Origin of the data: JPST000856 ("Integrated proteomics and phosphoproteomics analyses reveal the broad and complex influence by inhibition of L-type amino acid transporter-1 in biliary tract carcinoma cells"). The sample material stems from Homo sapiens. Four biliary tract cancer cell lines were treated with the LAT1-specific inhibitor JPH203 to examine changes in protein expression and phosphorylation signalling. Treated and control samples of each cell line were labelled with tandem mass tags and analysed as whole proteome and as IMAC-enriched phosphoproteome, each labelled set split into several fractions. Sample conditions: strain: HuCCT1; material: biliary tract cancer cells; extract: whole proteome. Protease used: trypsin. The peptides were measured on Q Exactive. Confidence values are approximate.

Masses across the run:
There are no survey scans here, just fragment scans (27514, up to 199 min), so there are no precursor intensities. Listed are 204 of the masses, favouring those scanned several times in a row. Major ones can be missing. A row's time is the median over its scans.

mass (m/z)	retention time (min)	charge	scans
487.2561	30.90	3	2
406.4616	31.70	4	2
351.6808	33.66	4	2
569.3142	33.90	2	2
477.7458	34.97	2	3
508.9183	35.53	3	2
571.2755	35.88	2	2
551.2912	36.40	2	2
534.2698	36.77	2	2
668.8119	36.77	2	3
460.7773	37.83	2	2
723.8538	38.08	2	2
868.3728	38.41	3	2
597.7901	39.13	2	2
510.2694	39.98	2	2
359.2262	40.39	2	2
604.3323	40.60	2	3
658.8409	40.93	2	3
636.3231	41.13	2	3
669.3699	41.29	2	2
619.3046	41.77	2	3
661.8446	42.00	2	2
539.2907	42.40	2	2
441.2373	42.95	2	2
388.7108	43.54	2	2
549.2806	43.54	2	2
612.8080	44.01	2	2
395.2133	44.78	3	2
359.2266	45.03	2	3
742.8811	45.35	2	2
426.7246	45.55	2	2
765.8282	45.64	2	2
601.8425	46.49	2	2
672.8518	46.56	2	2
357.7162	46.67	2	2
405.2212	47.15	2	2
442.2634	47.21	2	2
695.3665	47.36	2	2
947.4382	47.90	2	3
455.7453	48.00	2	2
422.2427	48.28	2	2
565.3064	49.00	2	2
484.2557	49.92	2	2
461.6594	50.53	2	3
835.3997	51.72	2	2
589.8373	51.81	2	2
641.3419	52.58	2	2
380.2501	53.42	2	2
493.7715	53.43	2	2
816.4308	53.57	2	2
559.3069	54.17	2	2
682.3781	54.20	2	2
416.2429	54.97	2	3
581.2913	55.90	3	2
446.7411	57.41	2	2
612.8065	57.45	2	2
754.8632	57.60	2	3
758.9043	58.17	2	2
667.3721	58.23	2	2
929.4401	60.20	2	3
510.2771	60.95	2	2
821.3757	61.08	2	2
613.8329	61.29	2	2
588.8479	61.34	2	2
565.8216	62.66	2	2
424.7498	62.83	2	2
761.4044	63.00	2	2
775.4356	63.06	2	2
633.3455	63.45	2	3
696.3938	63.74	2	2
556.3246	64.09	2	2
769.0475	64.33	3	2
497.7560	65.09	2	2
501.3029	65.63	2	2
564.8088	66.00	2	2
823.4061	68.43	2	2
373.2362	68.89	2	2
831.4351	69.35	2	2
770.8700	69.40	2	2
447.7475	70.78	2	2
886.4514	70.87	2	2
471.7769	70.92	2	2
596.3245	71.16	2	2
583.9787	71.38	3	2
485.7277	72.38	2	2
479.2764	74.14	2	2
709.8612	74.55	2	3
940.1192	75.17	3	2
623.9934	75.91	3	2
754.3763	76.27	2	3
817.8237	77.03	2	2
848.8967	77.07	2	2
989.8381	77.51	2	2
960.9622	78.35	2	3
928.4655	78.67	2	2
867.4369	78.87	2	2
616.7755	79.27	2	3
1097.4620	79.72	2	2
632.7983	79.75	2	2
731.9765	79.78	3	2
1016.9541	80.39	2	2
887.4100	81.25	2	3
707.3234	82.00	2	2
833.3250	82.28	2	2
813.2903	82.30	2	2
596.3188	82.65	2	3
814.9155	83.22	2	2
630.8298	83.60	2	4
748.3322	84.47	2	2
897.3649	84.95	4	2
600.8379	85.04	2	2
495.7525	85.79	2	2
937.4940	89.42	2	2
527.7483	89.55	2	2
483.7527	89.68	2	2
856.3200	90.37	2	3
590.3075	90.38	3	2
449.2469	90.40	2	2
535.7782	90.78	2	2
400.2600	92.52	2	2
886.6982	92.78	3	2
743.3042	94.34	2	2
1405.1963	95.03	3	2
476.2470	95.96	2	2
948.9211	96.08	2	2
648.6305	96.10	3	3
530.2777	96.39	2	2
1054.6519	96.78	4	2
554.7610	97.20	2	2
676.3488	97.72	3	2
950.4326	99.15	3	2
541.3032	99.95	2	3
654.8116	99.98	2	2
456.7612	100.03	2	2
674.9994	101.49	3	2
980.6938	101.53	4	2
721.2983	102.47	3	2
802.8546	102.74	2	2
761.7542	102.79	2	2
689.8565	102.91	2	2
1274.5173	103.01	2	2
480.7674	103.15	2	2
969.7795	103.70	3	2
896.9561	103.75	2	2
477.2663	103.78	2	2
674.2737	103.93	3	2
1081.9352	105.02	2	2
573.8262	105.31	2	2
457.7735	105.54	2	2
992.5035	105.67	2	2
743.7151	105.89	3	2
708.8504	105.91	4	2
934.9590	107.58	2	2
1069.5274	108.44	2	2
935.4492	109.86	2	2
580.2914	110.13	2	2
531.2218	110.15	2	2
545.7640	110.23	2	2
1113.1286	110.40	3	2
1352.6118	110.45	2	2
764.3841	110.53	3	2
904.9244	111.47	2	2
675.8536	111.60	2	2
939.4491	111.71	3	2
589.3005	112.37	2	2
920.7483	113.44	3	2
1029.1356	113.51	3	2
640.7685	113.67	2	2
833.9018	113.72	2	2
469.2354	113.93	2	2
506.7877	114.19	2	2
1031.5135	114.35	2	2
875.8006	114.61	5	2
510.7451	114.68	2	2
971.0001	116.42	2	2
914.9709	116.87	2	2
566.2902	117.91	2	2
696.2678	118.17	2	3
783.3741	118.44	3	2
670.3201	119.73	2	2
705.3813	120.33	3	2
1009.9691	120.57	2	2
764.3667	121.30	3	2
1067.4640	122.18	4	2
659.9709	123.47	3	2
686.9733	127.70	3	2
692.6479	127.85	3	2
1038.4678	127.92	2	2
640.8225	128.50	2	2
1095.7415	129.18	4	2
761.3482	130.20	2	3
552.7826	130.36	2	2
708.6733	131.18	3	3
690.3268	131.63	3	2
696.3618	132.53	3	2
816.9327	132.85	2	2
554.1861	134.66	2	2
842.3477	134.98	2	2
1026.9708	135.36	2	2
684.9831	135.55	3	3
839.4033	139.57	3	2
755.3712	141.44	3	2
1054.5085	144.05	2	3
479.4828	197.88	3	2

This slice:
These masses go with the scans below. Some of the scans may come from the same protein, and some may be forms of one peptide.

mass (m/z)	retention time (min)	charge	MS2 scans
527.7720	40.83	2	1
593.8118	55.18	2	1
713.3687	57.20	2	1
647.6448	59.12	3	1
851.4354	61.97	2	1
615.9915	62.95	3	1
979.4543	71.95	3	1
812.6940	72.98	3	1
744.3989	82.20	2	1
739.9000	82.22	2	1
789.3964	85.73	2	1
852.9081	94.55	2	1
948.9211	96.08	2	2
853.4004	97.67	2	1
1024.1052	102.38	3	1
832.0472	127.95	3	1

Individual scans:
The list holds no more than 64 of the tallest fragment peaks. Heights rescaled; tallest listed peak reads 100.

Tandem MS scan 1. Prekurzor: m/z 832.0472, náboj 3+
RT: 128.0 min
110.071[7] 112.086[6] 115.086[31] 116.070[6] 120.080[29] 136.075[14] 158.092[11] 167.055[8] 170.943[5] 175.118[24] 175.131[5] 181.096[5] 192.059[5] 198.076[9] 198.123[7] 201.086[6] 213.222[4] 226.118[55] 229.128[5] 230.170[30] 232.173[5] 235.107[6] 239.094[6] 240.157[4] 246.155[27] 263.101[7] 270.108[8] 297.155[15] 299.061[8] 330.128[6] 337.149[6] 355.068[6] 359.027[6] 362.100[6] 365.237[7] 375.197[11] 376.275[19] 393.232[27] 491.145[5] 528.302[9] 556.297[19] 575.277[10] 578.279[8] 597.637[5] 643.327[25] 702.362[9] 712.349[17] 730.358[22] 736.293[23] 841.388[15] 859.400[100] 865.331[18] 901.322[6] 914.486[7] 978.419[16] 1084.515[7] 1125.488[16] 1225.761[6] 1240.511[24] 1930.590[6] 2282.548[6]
Ion assignments: -
Putative IDs: not identified

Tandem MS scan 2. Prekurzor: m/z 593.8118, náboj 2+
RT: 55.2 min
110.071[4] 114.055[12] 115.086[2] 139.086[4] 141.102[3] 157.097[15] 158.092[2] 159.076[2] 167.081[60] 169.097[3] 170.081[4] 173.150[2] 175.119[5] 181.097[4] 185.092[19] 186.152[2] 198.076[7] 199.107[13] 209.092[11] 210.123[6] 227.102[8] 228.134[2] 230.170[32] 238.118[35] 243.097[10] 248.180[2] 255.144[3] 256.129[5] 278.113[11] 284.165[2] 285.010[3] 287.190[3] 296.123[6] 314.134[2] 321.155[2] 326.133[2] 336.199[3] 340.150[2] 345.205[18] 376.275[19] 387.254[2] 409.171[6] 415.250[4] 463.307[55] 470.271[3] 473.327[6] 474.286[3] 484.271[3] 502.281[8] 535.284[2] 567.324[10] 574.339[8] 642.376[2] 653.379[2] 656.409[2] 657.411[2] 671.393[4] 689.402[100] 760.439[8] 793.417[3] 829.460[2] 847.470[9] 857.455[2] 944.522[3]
Ion assignments:
* 114.055 = b1
* 141.102 = internal AP-CO
* 157.097 = internal PS-CO
* 159.076 = internal SA
* 167.081 = internal PS-H2O
* 169.097 = internal AP
* 185.092 = internal PS
* 199.107 = internal EP-CO
* 209.092 = internal EP-H2O
* 227.102 = internal EP
* 230.170 = tag ion
* 238.118 = internal PSA-H2O
* 243.097 = b2
* 256.129 = internal PSA
* 296.123 = internal EPS-H2O
* 314.134 = internal EPS
* 336.199 = y4-H2O²⁺
* 340.150 = b3
* 345.205 = y4²⁺
* 376.275 = y1
* 409.171 = b4-H2O
* 463.307 = y2
* 574.339 = y3-H2O
* 671.393 = y4-H2O
* 689.402 = y4
* 760.439 = y5
* 829.460 = y6-H2O
* 847.470 = y6
* 944.522 = y7
Putative IDs:
1. (+42.01)-AEPSAPESK(+229.16)	99%
From: Dolichyl-diphosphooligosaccharide--protein glycosyltransferase subunit STT3B (STT3B, Q8TCJ2)

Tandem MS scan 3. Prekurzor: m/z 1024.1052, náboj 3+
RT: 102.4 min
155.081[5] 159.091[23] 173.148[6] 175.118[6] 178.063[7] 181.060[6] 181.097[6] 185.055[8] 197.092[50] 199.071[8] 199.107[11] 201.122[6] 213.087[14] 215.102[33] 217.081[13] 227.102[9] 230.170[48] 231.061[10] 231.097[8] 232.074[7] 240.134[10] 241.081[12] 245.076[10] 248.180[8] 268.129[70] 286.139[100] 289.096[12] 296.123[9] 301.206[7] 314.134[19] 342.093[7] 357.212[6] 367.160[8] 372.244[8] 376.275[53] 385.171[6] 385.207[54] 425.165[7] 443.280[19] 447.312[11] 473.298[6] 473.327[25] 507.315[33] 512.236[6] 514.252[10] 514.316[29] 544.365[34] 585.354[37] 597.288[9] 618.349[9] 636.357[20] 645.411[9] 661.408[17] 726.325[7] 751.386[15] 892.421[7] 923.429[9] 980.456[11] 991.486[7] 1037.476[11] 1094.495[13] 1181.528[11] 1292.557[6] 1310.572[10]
Ion assignments:
* 159.091 = immonium W
* 181.097 = internal PT-H2O
* 197.092 = b2-H2O
* 199.071 = internal TD-H2O
* 199.107 = internal PT
* 213.087 = internal ET-H2O
* 215.102 = b2
* 217.081 = internal TD
* 230.170 = tag ion
* 231.061 = internal DD
* 231.097 = internal ET
* 232.074 = internal AC(+57.02)
* 245.076 = internal DE
* 268.129 = b3-H2O
* 286.139 = b3
* 289.096 = internal C(+57.02)Q
* 296.123 = internal PTD-H2O
* 314.134 = internal PTD
* 357.212 = a4
* 376.275 = y1
* 385.171 = internal PTDA
* 385.207 = b4
* 507.315 = y2
* 514.252 = b5
* 597.288 = b6-H2O
* 618.349 = y3-H2O
* 636.357 = y3
* 726.325 = b7-H2O
* 751.386 = y4
* 923.429 = y6
* 980.456 = y7
* 1037.476 = y8
* 1094.495 = y9
* 1181.528 = y10
* 1292.557 = y11-H2O
* 1310.572 = y11
Putative IDs:
1. (+42.01)-ATAVETEAC(+57.02)QPTDASWESGGGGDDEMK(+229.16)	99%
From: Protein TASOR (TASOR, Q9UK61)

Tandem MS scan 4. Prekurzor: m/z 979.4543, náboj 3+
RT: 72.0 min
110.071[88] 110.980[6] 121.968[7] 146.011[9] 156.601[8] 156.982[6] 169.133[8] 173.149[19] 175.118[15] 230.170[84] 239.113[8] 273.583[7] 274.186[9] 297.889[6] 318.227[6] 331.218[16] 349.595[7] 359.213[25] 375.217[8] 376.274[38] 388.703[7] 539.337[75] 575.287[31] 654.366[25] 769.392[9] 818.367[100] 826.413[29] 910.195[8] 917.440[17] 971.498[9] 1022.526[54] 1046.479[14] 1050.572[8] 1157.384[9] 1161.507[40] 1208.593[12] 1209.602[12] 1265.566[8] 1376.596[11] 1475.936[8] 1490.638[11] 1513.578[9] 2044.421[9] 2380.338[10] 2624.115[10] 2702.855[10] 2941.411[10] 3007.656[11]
Ion assignments:
* 110.071 = immonium H
* 230.170 = tag ion
* 239.113 = internal HT
* 331.218 = a1
* 359.213 = b1
* 376.274 = y1
* 539.337 = y2
* 575.287 = b3
* 654.366 = y3
* 769.392 = y4
* 818.367 = b5
* 826.413 = y5
* 917.440 = b6
* 1022.526 = y7
* 1046.479 = b7
* 1161.507 = b8
* 1208.593 = y9
* 1209.602 = y9 13C
* 1376.596 = b10
* 1490.638 = b11
Putative IDs:
1. (+229.16)-ESEQDVEDSQNHTGEPVGDDYK(+229.16)	99%
From: Uncharacterized protein FAM241A (FAM241A, Q8N8J7)

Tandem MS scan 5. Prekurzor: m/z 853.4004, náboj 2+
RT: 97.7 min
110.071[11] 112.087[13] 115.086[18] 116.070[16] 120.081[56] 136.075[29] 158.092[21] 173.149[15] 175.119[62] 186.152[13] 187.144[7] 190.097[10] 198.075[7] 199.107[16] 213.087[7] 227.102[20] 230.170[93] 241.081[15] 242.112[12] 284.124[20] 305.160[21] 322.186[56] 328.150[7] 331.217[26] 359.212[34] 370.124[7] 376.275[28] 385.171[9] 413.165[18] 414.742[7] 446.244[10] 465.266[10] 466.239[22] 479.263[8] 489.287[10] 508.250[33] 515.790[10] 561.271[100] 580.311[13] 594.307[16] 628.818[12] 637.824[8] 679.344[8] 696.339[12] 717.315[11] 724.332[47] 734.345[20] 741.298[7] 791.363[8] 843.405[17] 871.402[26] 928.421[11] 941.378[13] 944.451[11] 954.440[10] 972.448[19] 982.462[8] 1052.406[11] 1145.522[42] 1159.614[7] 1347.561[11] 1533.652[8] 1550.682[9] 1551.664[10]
Ion assignments:
* 112.087 = immonium R-NH3
* 120.081 = immonium F
* 136.075 = immonium Y
* 158.092 = y1-NH3
* 175.119 = y1
* 199.107 = internal TP
* 227.102 = internal PQ(+0.98)
* 230.170 = tag ion
* 284.124 = internal PQ(+0.98)G
* 305.160 = y2-NH3
* 322.186 = y2
* 328.150 = internal TPQ(+0.98)
* 331.217 = a1
* 359.212 = b1
* 385.171 = internal TPQ(+0.98)G
* 413.165 = internal PQ(+0.98)GE
* 446.244 = b2
* 508.250 = y4
* 561.271 = b3
* 696.339 = a4
* 717.315 = y6-NH3
* 724.332 = b4
* 734.345 = y6
* 843.405 = a5
* 871.402 = b5
* 944.451 = a6
* 954.440 = b6-H2O
* 972.448 = b6
* 982.462 = y8
* 1145.522 = y9
Putative IDs:
1. (+229.16)-ESDYFTPQ(+0.98)GEFR	95%
From: Dolichyl-diphosphooligosaccharide--protein glycosyltransferase subunit STT3B (STT3B, Q8TCJ2)

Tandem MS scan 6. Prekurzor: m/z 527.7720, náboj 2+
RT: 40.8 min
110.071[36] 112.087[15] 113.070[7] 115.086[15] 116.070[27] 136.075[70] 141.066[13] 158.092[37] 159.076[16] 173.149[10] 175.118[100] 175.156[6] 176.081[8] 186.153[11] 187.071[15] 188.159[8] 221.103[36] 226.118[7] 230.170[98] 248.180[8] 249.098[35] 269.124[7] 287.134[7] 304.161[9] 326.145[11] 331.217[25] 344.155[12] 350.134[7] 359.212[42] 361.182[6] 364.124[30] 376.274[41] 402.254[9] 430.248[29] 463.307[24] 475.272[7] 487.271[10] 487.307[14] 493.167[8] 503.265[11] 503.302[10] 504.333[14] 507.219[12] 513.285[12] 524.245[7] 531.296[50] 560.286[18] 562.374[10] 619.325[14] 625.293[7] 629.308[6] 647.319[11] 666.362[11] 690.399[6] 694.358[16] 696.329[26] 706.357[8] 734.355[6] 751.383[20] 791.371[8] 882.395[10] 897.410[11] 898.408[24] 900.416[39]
Ion assignments:
* 112.087 = immonium R-NH3
* 136.075 = immonium Y
* 158.092 = y1-NH3
* 159.076 = internal GE-CO
* 175.118 = y1
* 187.071 = internal GE
* 230.170 = tag ion
* 287.134 = y2-NH3
* 304.161 = y2
* 331.217 = a1
* 344.155 = y3-NH3
* 350.134 = internal YGE
* 359.212 = b1
* 361.182 = y3
* 402.254 = a2
* 430.248 = b2
* 503.302 = a3
* 507.219 = y4-NH3
* 513.285 = b3-H2O
* 524.245 = y4
* 531.296 = b3
* 625.293 = y5
* 666.362 = a4
* 694.358 = b4
* 696.329 = y6
* 751.383 = b5
Putative IDs:
1. (+229.16)-EATYGER	99%
From: Ribonucleoside-diphosphate reductase subunit M2 (RRM2, P31350)
Another precursor seems to contribute: (+229.16)-EGSGSSGTGEQK(+229.16) (3+, m/z 527.94): y1 376.274, b3 503.265, y2 504.333, b4 560.286, b5 647.319, y4 690.399, b6 734.355, b7 791.371

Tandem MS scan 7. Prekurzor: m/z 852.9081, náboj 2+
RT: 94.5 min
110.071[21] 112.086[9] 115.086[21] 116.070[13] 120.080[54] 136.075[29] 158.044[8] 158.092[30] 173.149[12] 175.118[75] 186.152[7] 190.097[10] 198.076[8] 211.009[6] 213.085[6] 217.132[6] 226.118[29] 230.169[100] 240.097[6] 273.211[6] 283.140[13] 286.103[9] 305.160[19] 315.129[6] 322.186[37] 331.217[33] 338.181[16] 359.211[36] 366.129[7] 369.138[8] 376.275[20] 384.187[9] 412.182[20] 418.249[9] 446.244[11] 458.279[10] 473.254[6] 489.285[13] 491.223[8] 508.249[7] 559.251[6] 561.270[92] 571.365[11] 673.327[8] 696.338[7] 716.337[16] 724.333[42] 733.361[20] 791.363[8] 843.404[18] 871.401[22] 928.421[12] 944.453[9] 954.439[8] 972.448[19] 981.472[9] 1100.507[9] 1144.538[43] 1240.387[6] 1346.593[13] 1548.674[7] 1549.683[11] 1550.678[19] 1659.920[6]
Relative to scan 5, the neutral mass is about 0.98 Da lighter. Shared peaks include that scan's b2, b3, b4, b5, b6, y1, y2 and y4. Moved by the same mass: scan 5's y6 to 733.361, y8 to 981.472, y9 to 1144.538.
Ion assignments:
* 112.086 = immonium R-NH3
* 120.080 = immonium F
* 136.075 = immonium Y
* 158.092 = y1-NH3
* 175.118 = y1
* 226.118 = internal PQ
* 230.169 = tag ion
* 283.140 = internal PQG
* 305.160 = y2-NH3
* 315.129 = internal QGE
* 322.186 = y2
* 331.217 = a1
* 359.211 = b1
* 366.129 = internal SDY
* 384.187 = internal TPQG
* 412.182 = internal PQGE
* 418.249 = a2
* 446.244 = b2
* 491.223 = y4-NH3
* 508.249 = y4
* 559.251 = internal PQGEF
* 561.270 = b3
* 696.338 = a4
* 716.337 = y6-NH3
* 724.333 = b4
* 733.361 = y6
* 843.404 = a5
* 871.401 = b5
* 944.453 = a6
* 954.439 = b6-H2O
* 972.448 = b6
* 981.472 = y8
* 1144.538 = y9
* 1346.593 = y11
Putative IDs:
1. (+229.16)-ESDYFTPQGEFR	99%
From: Dolichyl-diphosphooligosaccharide--protein glycosyltransferase subunit STT3B (STT3B, Q8TCJ2)

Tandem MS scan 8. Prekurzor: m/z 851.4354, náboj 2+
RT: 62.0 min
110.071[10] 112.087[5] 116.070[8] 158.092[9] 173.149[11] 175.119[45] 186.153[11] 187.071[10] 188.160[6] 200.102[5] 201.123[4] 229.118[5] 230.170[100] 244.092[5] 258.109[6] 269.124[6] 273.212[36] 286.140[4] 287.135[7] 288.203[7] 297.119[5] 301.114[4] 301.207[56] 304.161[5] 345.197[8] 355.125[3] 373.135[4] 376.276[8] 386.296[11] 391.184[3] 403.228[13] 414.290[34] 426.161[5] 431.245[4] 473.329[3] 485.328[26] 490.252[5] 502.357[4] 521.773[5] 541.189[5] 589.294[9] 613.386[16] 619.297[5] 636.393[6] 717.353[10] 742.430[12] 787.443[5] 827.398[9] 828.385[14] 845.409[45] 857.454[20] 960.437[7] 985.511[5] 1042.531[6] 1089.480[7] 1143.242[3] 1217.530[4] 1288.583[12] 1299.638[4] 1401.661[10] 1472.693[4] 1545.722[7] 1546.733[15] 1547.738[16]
Ion assignments:
* 112.087 = immonium R-NH3
* 158.092 = y1-NH3
* 175.119 = y1
* 187.071 = internal GE
* 200.102 = internal AQ
* 201.123 = internal EV-CO
* 229.118 = internal EV
* 230.170 = tag ion
* 244.092 = internal DQ
* 258.109 = internal QE
* 273.212 = a1
* 286.140 = internal GEV
* 287.135 = y2-NH3
* 301.114 = internal DQG
* 301.207 = b1
* 304.161 = y2
* 355.125 = internal QED-H2O
* 373.135 = internal QED
* 386.296 = a2
* 403.228 = y3
* 414.290 = b2
* 485.328 = b3
* 589.294 = y5
* 613.386 = b4
* 717.353 = y7
* 742.430 = b5
* 827.398 = y8-H2O
* 828.385 = y8-NH3
* 845.409 = y8
* 857.454 = b6
* 960.437 = y9
* 985.511 = b7
* 1042.531 = b8
* 1089.480 = y10
* 1217.530 = y11
* 1288.583 = y12
* 1299.638 = b11
* 1401.661 = y13
Putative IDs:
1. (+229.16)-ALAQEDQGAGEVER	99%
From: Spectrin beta chain, non-erythrocytic 2 (SPTBN2, O15020)

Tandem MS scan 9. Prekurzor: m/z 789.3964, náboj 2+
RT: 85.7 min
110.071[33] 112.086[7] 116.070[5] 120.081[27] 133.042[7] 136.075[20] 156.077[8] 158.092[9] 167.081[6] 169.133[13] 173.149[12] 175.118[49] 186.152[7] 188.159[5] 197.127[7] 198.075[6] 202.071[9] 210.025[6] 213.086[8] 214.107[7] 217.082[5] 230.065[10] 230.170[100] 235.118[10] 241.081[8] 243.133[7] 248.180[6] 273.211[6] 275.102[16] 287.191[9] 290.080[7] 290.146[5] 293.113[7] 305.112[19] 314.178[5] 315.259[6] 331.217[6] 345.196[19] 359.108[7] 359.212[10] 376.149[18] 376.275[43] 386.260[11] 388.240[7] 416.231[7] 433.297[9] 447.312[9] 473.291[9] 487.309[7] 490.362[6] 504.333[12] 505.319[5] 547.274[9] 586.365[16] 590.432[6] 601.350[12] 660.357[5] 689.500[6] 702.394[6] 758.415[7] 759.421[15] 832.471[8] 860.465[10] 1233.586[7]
Ion assignments:
* 112.086 = immonium R-NH3
* 158.092 = y1-NH3
* 175.118 = y1
* 230.170 = tag ion
* 290.146 = y2
* 345.196 = b1
* 388.240 = a2
* 416.231 = b2
* 547.274 = b3
* 660.357 = b4
* 1233.586 = y11
Putative IDs:
1. (+229.16)-DAMLELNASNDR	99%
From: Replication factor C subunit 2 (RFC2, P35250)

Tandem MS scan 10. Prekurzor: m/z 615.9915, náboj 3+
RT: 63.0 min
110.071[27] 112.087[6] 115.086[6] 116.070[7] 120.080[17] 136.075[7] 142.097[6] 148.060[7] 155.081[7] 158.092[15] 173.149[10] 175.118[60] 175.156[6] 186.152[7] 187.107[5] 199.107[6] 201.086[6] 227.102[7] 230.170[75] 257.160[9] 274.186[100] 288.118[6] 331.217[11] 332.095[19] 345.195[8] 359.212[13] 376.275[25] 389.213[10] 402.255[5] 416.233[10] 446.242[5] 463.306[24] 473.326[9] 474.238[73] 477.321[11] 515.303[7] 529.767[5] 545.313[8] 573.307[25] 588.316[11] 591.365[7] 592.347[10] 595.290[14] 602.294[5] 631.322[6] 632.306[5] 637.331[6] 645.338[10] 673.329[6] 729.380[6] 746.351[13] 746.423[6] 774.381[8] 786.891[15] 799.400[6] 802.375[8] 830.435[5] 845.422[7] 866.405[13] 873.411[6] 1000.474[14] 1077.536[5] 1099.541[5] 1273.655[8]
Ion assignments:
* 230.170 = tag ion
* 376.275 = y1
* 446.242 = b2
* 463.306 = y2
* 592.347 = y3
* 632.306 = b4
* 746.351 = b5
* 746.423 = y5
* 845.422 = b6
Putative IDs:
1. (+229.16)-SEEGNVSAPGPESK(+229.16)	90%
From: Histone-lysine N-methyltransferase 2A (KMT2A, Q03164)

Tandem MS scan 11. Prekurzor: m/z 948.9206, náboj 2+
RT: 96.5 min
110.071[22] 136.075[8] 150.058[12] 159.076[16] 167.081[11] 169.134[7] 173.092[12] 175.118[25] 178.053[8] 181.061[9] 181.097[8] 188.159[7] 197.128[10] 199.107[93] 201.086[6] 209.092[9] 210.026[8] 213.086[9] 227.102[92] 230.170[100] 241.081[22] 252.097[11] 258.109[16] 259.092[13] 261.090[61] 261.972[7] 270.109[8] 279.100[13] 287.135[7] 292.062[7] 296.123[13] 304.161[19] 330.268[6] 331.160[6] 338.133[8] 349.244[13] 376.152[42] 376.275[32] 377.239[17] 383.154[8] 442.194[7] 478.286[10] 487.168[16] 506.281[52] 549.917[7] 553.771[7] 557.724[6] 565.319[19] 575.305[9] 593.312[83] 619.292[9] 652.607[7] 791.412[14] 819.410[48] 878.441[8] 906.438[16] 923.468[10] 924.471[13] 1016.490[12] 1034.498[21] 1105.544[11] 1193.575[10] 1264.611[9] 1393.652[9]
Ion assignments:
* 150.058 = y1
* 230.170 = tag ion
* 261.090 = y2-H2O
* 279.100 = y2
* 287.135 = internal SQA
* 349.244 = a1
* 376.152 = y3
* 377.239 = b1
* 442.194 = internal PESQ
* 478.286 = a2
* 506.281 = b2
* 565.319 = a3
* 575.305 = b3-H2O
* 593.312 = b3
* 791.412 = a5
* 819.410 = b5
* 878.441 = a6
* 906.438 = b6
* 1016.490 = b7-H2O
* 1034.498 = b7
* 1105.544 = b8
Putative IDs:
1. (+229.16)-FESPESQASAEQ(+0.98)PEM	40%
From: Vacuolar protein sorting-associated protein 26A (VPS26A, O75436), if the peptide is right

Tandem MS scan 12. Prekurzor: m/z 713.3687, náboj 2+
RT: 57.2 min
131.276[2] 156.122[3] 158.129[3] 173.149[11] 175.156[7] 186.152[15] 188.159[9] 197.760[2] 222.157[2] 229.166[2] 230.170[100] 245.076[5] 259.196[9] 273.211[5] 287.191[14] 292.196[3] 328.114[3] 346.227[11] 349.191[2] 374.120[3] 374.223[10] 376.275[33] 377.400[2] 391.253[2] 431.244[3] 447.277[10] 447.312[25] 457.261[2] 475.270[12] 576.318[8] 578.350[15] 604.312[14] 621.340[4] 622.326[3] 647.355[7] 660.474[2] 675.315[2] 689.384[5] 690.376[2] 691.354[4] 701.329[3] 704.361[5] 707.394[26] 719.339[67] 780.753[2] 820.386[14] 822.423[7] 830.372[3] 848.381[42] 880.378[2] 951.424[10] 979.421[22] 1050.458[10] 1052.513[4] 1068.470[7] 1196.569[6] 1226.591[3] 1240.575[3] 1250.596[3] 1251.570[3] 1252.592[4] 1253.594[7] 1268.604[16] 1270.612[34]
Ion assignments:
* 230.170 = tag ion
* 245.076 = internal ED
* 259.196 = a1
* 287.191 = b1
* 346.227 = a2
* 374.120 = internal EDQ(+0.98)
* 374.223 = b2
* 376.275 = y1
* 447.277 = a3
* 447.312 = y2
* 457.261 = b3-H2O
* 475.270 = b3
* 576.318 = a4
* 578.350 = y3
* 604.312 = b4
* 689.384 = y4-H2O
* 701.329 = b5-H2O
* 704.361 = p-H2O²⁺
* 707.394 = y4
* 719.339 = b5
* 820.386 = a6
* 822.423 = y5
* 830.372 = b6-H2O
* 848.381 = b6
* 951.424 = a7
* 979.421 = b7
* 1050.458 = b8
* 1052.513 = y7
Putative IDs:
1. (+229.16)-GSTEDQ(+0.98)MAK(+229.16)	99%
From: Plasminogen activator inhibitor 2 (SERPINB2, P05120)

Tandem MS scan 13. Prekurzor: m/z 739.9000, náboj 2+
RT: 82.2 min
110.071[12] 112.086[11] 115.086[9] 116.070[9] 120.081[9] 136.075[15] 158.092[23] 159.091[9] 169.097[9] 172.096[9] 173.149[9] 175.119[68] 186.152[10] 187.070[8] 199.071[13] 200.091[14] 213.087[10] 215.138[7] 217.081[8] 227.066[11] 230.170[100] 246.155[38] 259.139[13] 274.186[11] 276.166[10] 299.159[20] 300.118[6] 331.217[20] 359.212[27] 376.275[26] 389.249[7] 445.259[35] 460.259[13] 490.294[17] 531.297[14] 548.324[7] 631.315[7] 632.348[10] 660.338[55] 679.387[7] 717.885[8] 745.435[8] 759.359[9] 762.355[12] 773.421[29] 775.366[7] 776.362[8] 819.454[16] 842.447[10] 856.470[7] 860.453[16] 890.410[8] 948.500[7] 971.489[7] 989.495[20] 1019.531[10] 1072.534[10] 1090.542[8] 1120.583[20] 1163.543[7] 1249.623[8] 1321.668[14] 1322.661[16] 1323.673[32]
Ion assignments:
* 112.086 = immonium R-NH3
* 158.092 = y1-NH3
* 175.119 = y1
* 199.071 = internal SE-H2O
* 215.138 = internal TL
* 217.081 = internal SE
* 230.170 = tag ion
* 259.139 = y2-NH3
* 276.166 = y2
* 331.217 = a1
* 359.212 = b1
* 389.249 = y3
* 460.259 = b2
* 490.294 = y4
* 531.297 = b3
* 632.348 = a4
* 660.338 = b4
* 773.421 = b5
* 819.454 = y7
* 842.447 = b6-H2O
* 860.453 = b6
* 948.500 = y8
* 971.489 = b7-H2O
* 989.495 = b7
* 1019.531 = y9
* 1072.534 = b8-H2O
* 1090.542 = b8
* 1120.583 = y10
Putative IDs:
1. (+229.16)-ETAELSETLTR	99%
From: Phostensin (PPP1R18, Q6NYC8)

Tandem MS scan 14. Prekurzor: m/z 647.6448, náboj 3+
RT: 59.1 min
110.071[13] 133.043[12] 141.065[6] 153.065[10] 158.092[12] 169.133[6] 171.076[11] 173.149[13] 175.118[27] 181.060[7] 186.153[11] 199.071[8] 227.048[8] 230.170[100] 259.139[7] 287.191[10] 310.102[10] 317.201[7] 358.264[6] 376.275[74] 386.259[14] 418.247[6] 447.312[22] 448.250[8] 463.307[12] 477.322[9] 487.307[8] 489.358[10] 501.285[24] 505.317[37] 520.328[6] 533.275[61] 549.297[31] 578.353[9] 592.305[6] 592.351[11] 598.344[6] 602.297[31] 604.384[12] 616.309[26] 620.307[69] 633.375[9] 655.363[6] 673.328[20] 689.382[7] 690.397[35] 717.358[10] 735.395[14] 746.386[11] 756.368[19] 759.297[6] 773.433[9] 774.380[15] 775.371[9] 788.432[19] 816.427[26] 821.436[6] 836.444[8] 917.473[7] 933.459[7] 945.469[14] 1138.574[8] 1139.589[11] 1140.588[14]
Ion assignments:
* 158.092 = y1-NH3
* 175.118 = y1
* 230.170 = tag ion
* 259.139 = y2-NH3
* 287.191 = b1
* 358.264 = a2
* 386.259 = b2
* 448.250 = y4
* 501.285 = b3
* 549.297 = y5
* 616.309 = b4
* 673.328 = b5
* 735.395 = y7
* 746.386 = a6
* 756.368 = b6-H2O
* 774.380 = b6
* 836.444 = y8
* 933.459 = y9-H2O
Putative IDs:
1. (+229.16)-GVDDGTESDTSVTATTR	99%
From: Histone-lysine N-methyltransferase 2A (KMT2A, Q03164)

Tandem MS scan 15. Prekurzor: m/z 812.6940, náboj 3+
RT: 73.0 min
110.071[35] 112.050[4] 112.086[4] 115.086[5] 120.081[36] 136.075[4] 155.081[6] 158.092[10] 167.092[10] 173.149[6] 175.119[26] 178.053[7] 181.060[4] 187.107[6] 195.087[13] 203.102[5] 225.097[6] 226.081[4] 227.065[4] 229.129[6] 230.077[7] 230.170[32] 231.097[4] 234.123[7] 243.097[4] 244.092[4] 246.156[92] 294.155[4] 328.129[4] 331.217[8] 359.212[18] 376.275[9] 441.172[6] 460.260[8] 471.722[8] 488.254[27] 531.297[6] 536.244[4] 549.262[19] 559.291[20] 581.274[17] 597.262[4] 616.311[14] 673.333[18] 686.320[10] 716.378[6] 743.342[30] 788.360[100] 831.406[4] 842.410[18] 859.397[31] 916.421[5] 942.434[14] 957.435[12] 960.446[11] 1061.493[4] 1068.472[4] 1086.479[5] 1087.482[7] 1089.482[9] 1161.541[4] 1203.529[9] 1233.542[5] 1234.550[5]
Ion assignments:
* 110.071 = immonium H
* 112.086 = immonium R-NH3
* 120.081 = immonium F
* 158.092 = y1-NH3
* 167.092 = internal GH-CO
* 175.119 = y1
* 195.087 = internal GH
* 203.102 = internal TE-CO
* 225.097 = internal HS
* 226.081 = internal EN-H2O
* 229.129 = y2-NH3
* 230.077 = internal GGD
* 230.170 = tag ion
* 231.097 = internal TE
* 244.092 = internal EN
* 246.156 = y2
* 294.155 = internal VGH
* 331.217 = a1
* 359.212 = b1
* 441.172 = internal HSTD
* 460.260 = a2
* 488.254 = b2
* 531.297 = a3
* 549.262 = y5
* 559.291 = b3
* 616.311 = b4
* 673.333 = b5
* 686.320 = y6
* 743.342 = y7
* 788.360 = b6
* 831.406 = a7
* 842.410 = y8
* 859.397 = b7
* 942.434 = b8-H2O
* 957.435 = y9
* 960.446 = b8
* 1061.493 = a9
* 1068.472 = y10-H2O
* 1086.479 = y10
* 1087.482 = y10 13C
* 1089.482 = b9
* 1203.529 = b10
* 1233.542 = y11
* 1234.550 = y11 13C
Putative IDs:
1. (+229.16)-EQ(+0.98)AGGDATENFEDVGHSTDAR	99%
From: Cytochrome b5 (CYB5A, P00167)

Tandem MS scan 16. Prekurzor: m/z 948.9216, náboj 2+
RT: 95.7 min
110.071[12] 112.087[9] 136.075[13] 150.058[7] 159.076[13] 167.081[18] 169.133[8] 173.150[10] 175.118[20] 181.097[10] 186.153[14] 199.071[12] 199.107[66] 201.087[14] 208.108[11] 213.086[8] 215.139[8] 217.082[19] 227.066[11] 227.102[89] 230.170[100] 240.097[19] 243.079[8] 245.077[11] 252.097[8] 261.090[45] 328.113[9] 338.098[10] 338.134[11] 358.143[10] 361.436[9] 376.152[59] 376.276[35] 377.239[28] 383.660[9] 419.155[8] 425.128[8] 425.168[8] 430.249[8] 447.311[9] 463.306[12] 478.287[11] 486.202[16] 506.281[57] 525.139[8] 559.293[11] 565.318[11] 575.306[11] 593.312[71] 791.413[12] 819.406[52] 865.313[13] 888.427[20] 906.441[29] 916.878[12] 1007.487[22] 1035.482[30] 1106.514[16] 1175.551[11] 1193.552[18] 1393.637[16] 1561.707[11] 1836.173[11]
Ion assignments:
* 150.058 = y1
* 159.076 = internal AS
* 199.071 = internal ES-H2O
* 199.107 = internal PE-CO
* 201.087 = internal Q(+0.98)A
* 217.082 = internal ES
* 227.102 = internal PE
* 230.170 = tag ion
* 261.090 = y2-H2O
* 358.143 = y3-H2O
* 376.152 = y3
* 377.239 = b1
* 478.287 = a2
* 486.202 = y4-H2O
* 506.281 = b2
* 565.318 = a3
* 575.306 = b3-H2O
* 593.312 = b3
* 791.413 = a5
* 819.406 = b5
* 888.427 = b6-H2O
* 906.441 = b6
* 1007.487 = a7
* 1035.482 = b7
* 1106.514 = b8
* 1175.551 = b9-H2O
* 1193.552 = b9
* 1393.637 = b11
Putative IDs:
1. (+229.16)-FESPESQ(+0.98)ASAEQPEM	99%
From: Vacuolar protein sorting-associated protein 26A (VPS26A, O75436)

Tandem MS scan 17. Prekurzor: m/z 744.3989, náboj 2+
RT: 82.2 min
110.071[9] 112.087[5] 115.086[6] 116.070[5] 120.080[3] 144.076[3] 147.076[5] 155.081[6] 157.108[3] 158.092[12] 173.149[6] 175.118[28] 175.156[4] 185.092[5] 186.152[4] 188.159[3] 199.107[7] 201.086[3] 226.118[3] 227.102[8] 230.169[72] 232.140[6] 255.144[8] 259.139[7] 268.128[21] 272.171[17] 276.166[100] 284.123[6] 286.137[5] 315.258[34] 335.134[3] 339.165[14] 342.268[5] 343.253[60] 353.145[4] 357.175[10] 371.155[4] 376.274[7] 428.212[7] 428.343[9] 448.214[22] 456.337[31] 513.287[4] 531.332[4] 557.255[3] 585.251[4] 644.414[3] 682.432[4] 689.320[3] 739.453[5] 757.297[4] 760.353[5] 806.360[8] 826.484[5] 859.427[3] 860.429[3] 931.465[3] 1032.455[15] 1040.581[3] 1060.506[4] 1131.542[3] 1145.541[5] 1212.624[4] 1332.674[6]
Ion assignments:
* 112.087 = immonium R-NH3
* 157.108 = y1-H2O
* 158.092 = y1-NH3
* 175.118 = y1
* 199.107 = internal PE-CO
* 227.102 = internal PE
* 230.169 = tag ion
* 259.139 = y2-NH3
* 276.166 = y2
* 284.123 = internal PEG
* 315.258 = a1
* 343.253 = b1
* 371.155 = internal PEGS
* 428.343 = a2
* 448.214 = y4
* 456.337 = b2
* 585.251 = internal PEGSVD
* 682.432 = b4
* 739.453 = b5
* 806.360 = y8
* 826.484 = b6
* 1032.455 = y10
* 1040.581 = b8
* 1145.541 = y11
* 1212.624 = b10
Putative IDs:
1. (+229.16)-LLPEGSVDGDTR	99%
From: Plasminogen activator inhibitor 2 (SERPINB2, P05120)

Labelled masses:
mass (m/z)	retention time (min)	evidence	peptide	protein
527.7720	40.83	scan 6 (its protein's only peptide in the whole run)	(+229.16)-EATYGER	RRM2 (rests on one peptide)
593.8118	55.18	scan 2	(+42.01)-AEPSAPESK(+229.16)	STT3B
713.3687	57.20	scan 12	(+229.16)-GSTEDQ(+0.98)MAK(+229.16)	SERPINB2
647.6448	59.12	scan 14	(+229.16)-GVDDGTESDTSVTATTR	KMT2A
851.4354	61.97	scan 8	(+229.16)-ALAQEDQGAGEVER	SPTBN2
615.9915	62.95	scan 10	(+229.16)-SEEGNVSAPGPESK(+229.16)	KMT2A
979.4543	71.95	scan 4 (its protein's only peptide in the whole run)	(+229.16)-ESEQDVEDSQNHTGEPVGDDYK(+229.16)	FAM241A (rests on one peptide)
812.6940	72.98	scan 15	(+229.16)-EQ(+0.98)AGGDATENFEDVGHSTDAR	CYB5A
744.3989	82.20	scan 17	(+229.16)-LLPEGSVDGDTR	SERPINB2
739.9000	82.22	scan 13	(+229.16)-ETAELSETLTR	PPP1R18
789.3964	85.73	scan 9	(+229.16)-DAMLELNASNDR	RFC2
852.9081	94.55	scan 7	(+229.16)-ESDYFTPQGEFR	STT3B
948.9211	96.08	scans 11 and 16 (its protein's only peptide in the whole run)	(+229.16)-FESPESQ(+0.98)ASAEQPEM	VPS26A (rests on one peptide)
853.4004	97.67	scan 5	(+229.16)-ESDYFTPQ(+0.98)GEFR	STT3B
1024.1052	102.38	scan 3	(+42.01)-ATAVETEAC(+57.02)QPTDASWESGGGGDDEMK(+229.16)	TASOR
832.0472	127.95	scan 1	unknown	-

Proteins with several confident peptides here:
- Scans 2, 5 and 7: 2 peptides of Dolichyl-diphosphooligosaccharide--protein glycosyltransferase subunit STT3B (STT3B, Q8TCJ2). These scans cover residues 2-10 and 692-703 of its 826 residues.
- Scans 10 and 14: 2 peptides of Histone-lysine N-methyltransferase 2A (KMT2A, Q03164). These scans cover residues 1271-1284 and 2719-2735 of its 3969 residues.
- Scans 12 and 17: 2 peptides of Plasminogen activator inhibitor 2 (SERPINB2, P05120). These scans cover residues 48-56 and 184-195 of its 415 residues.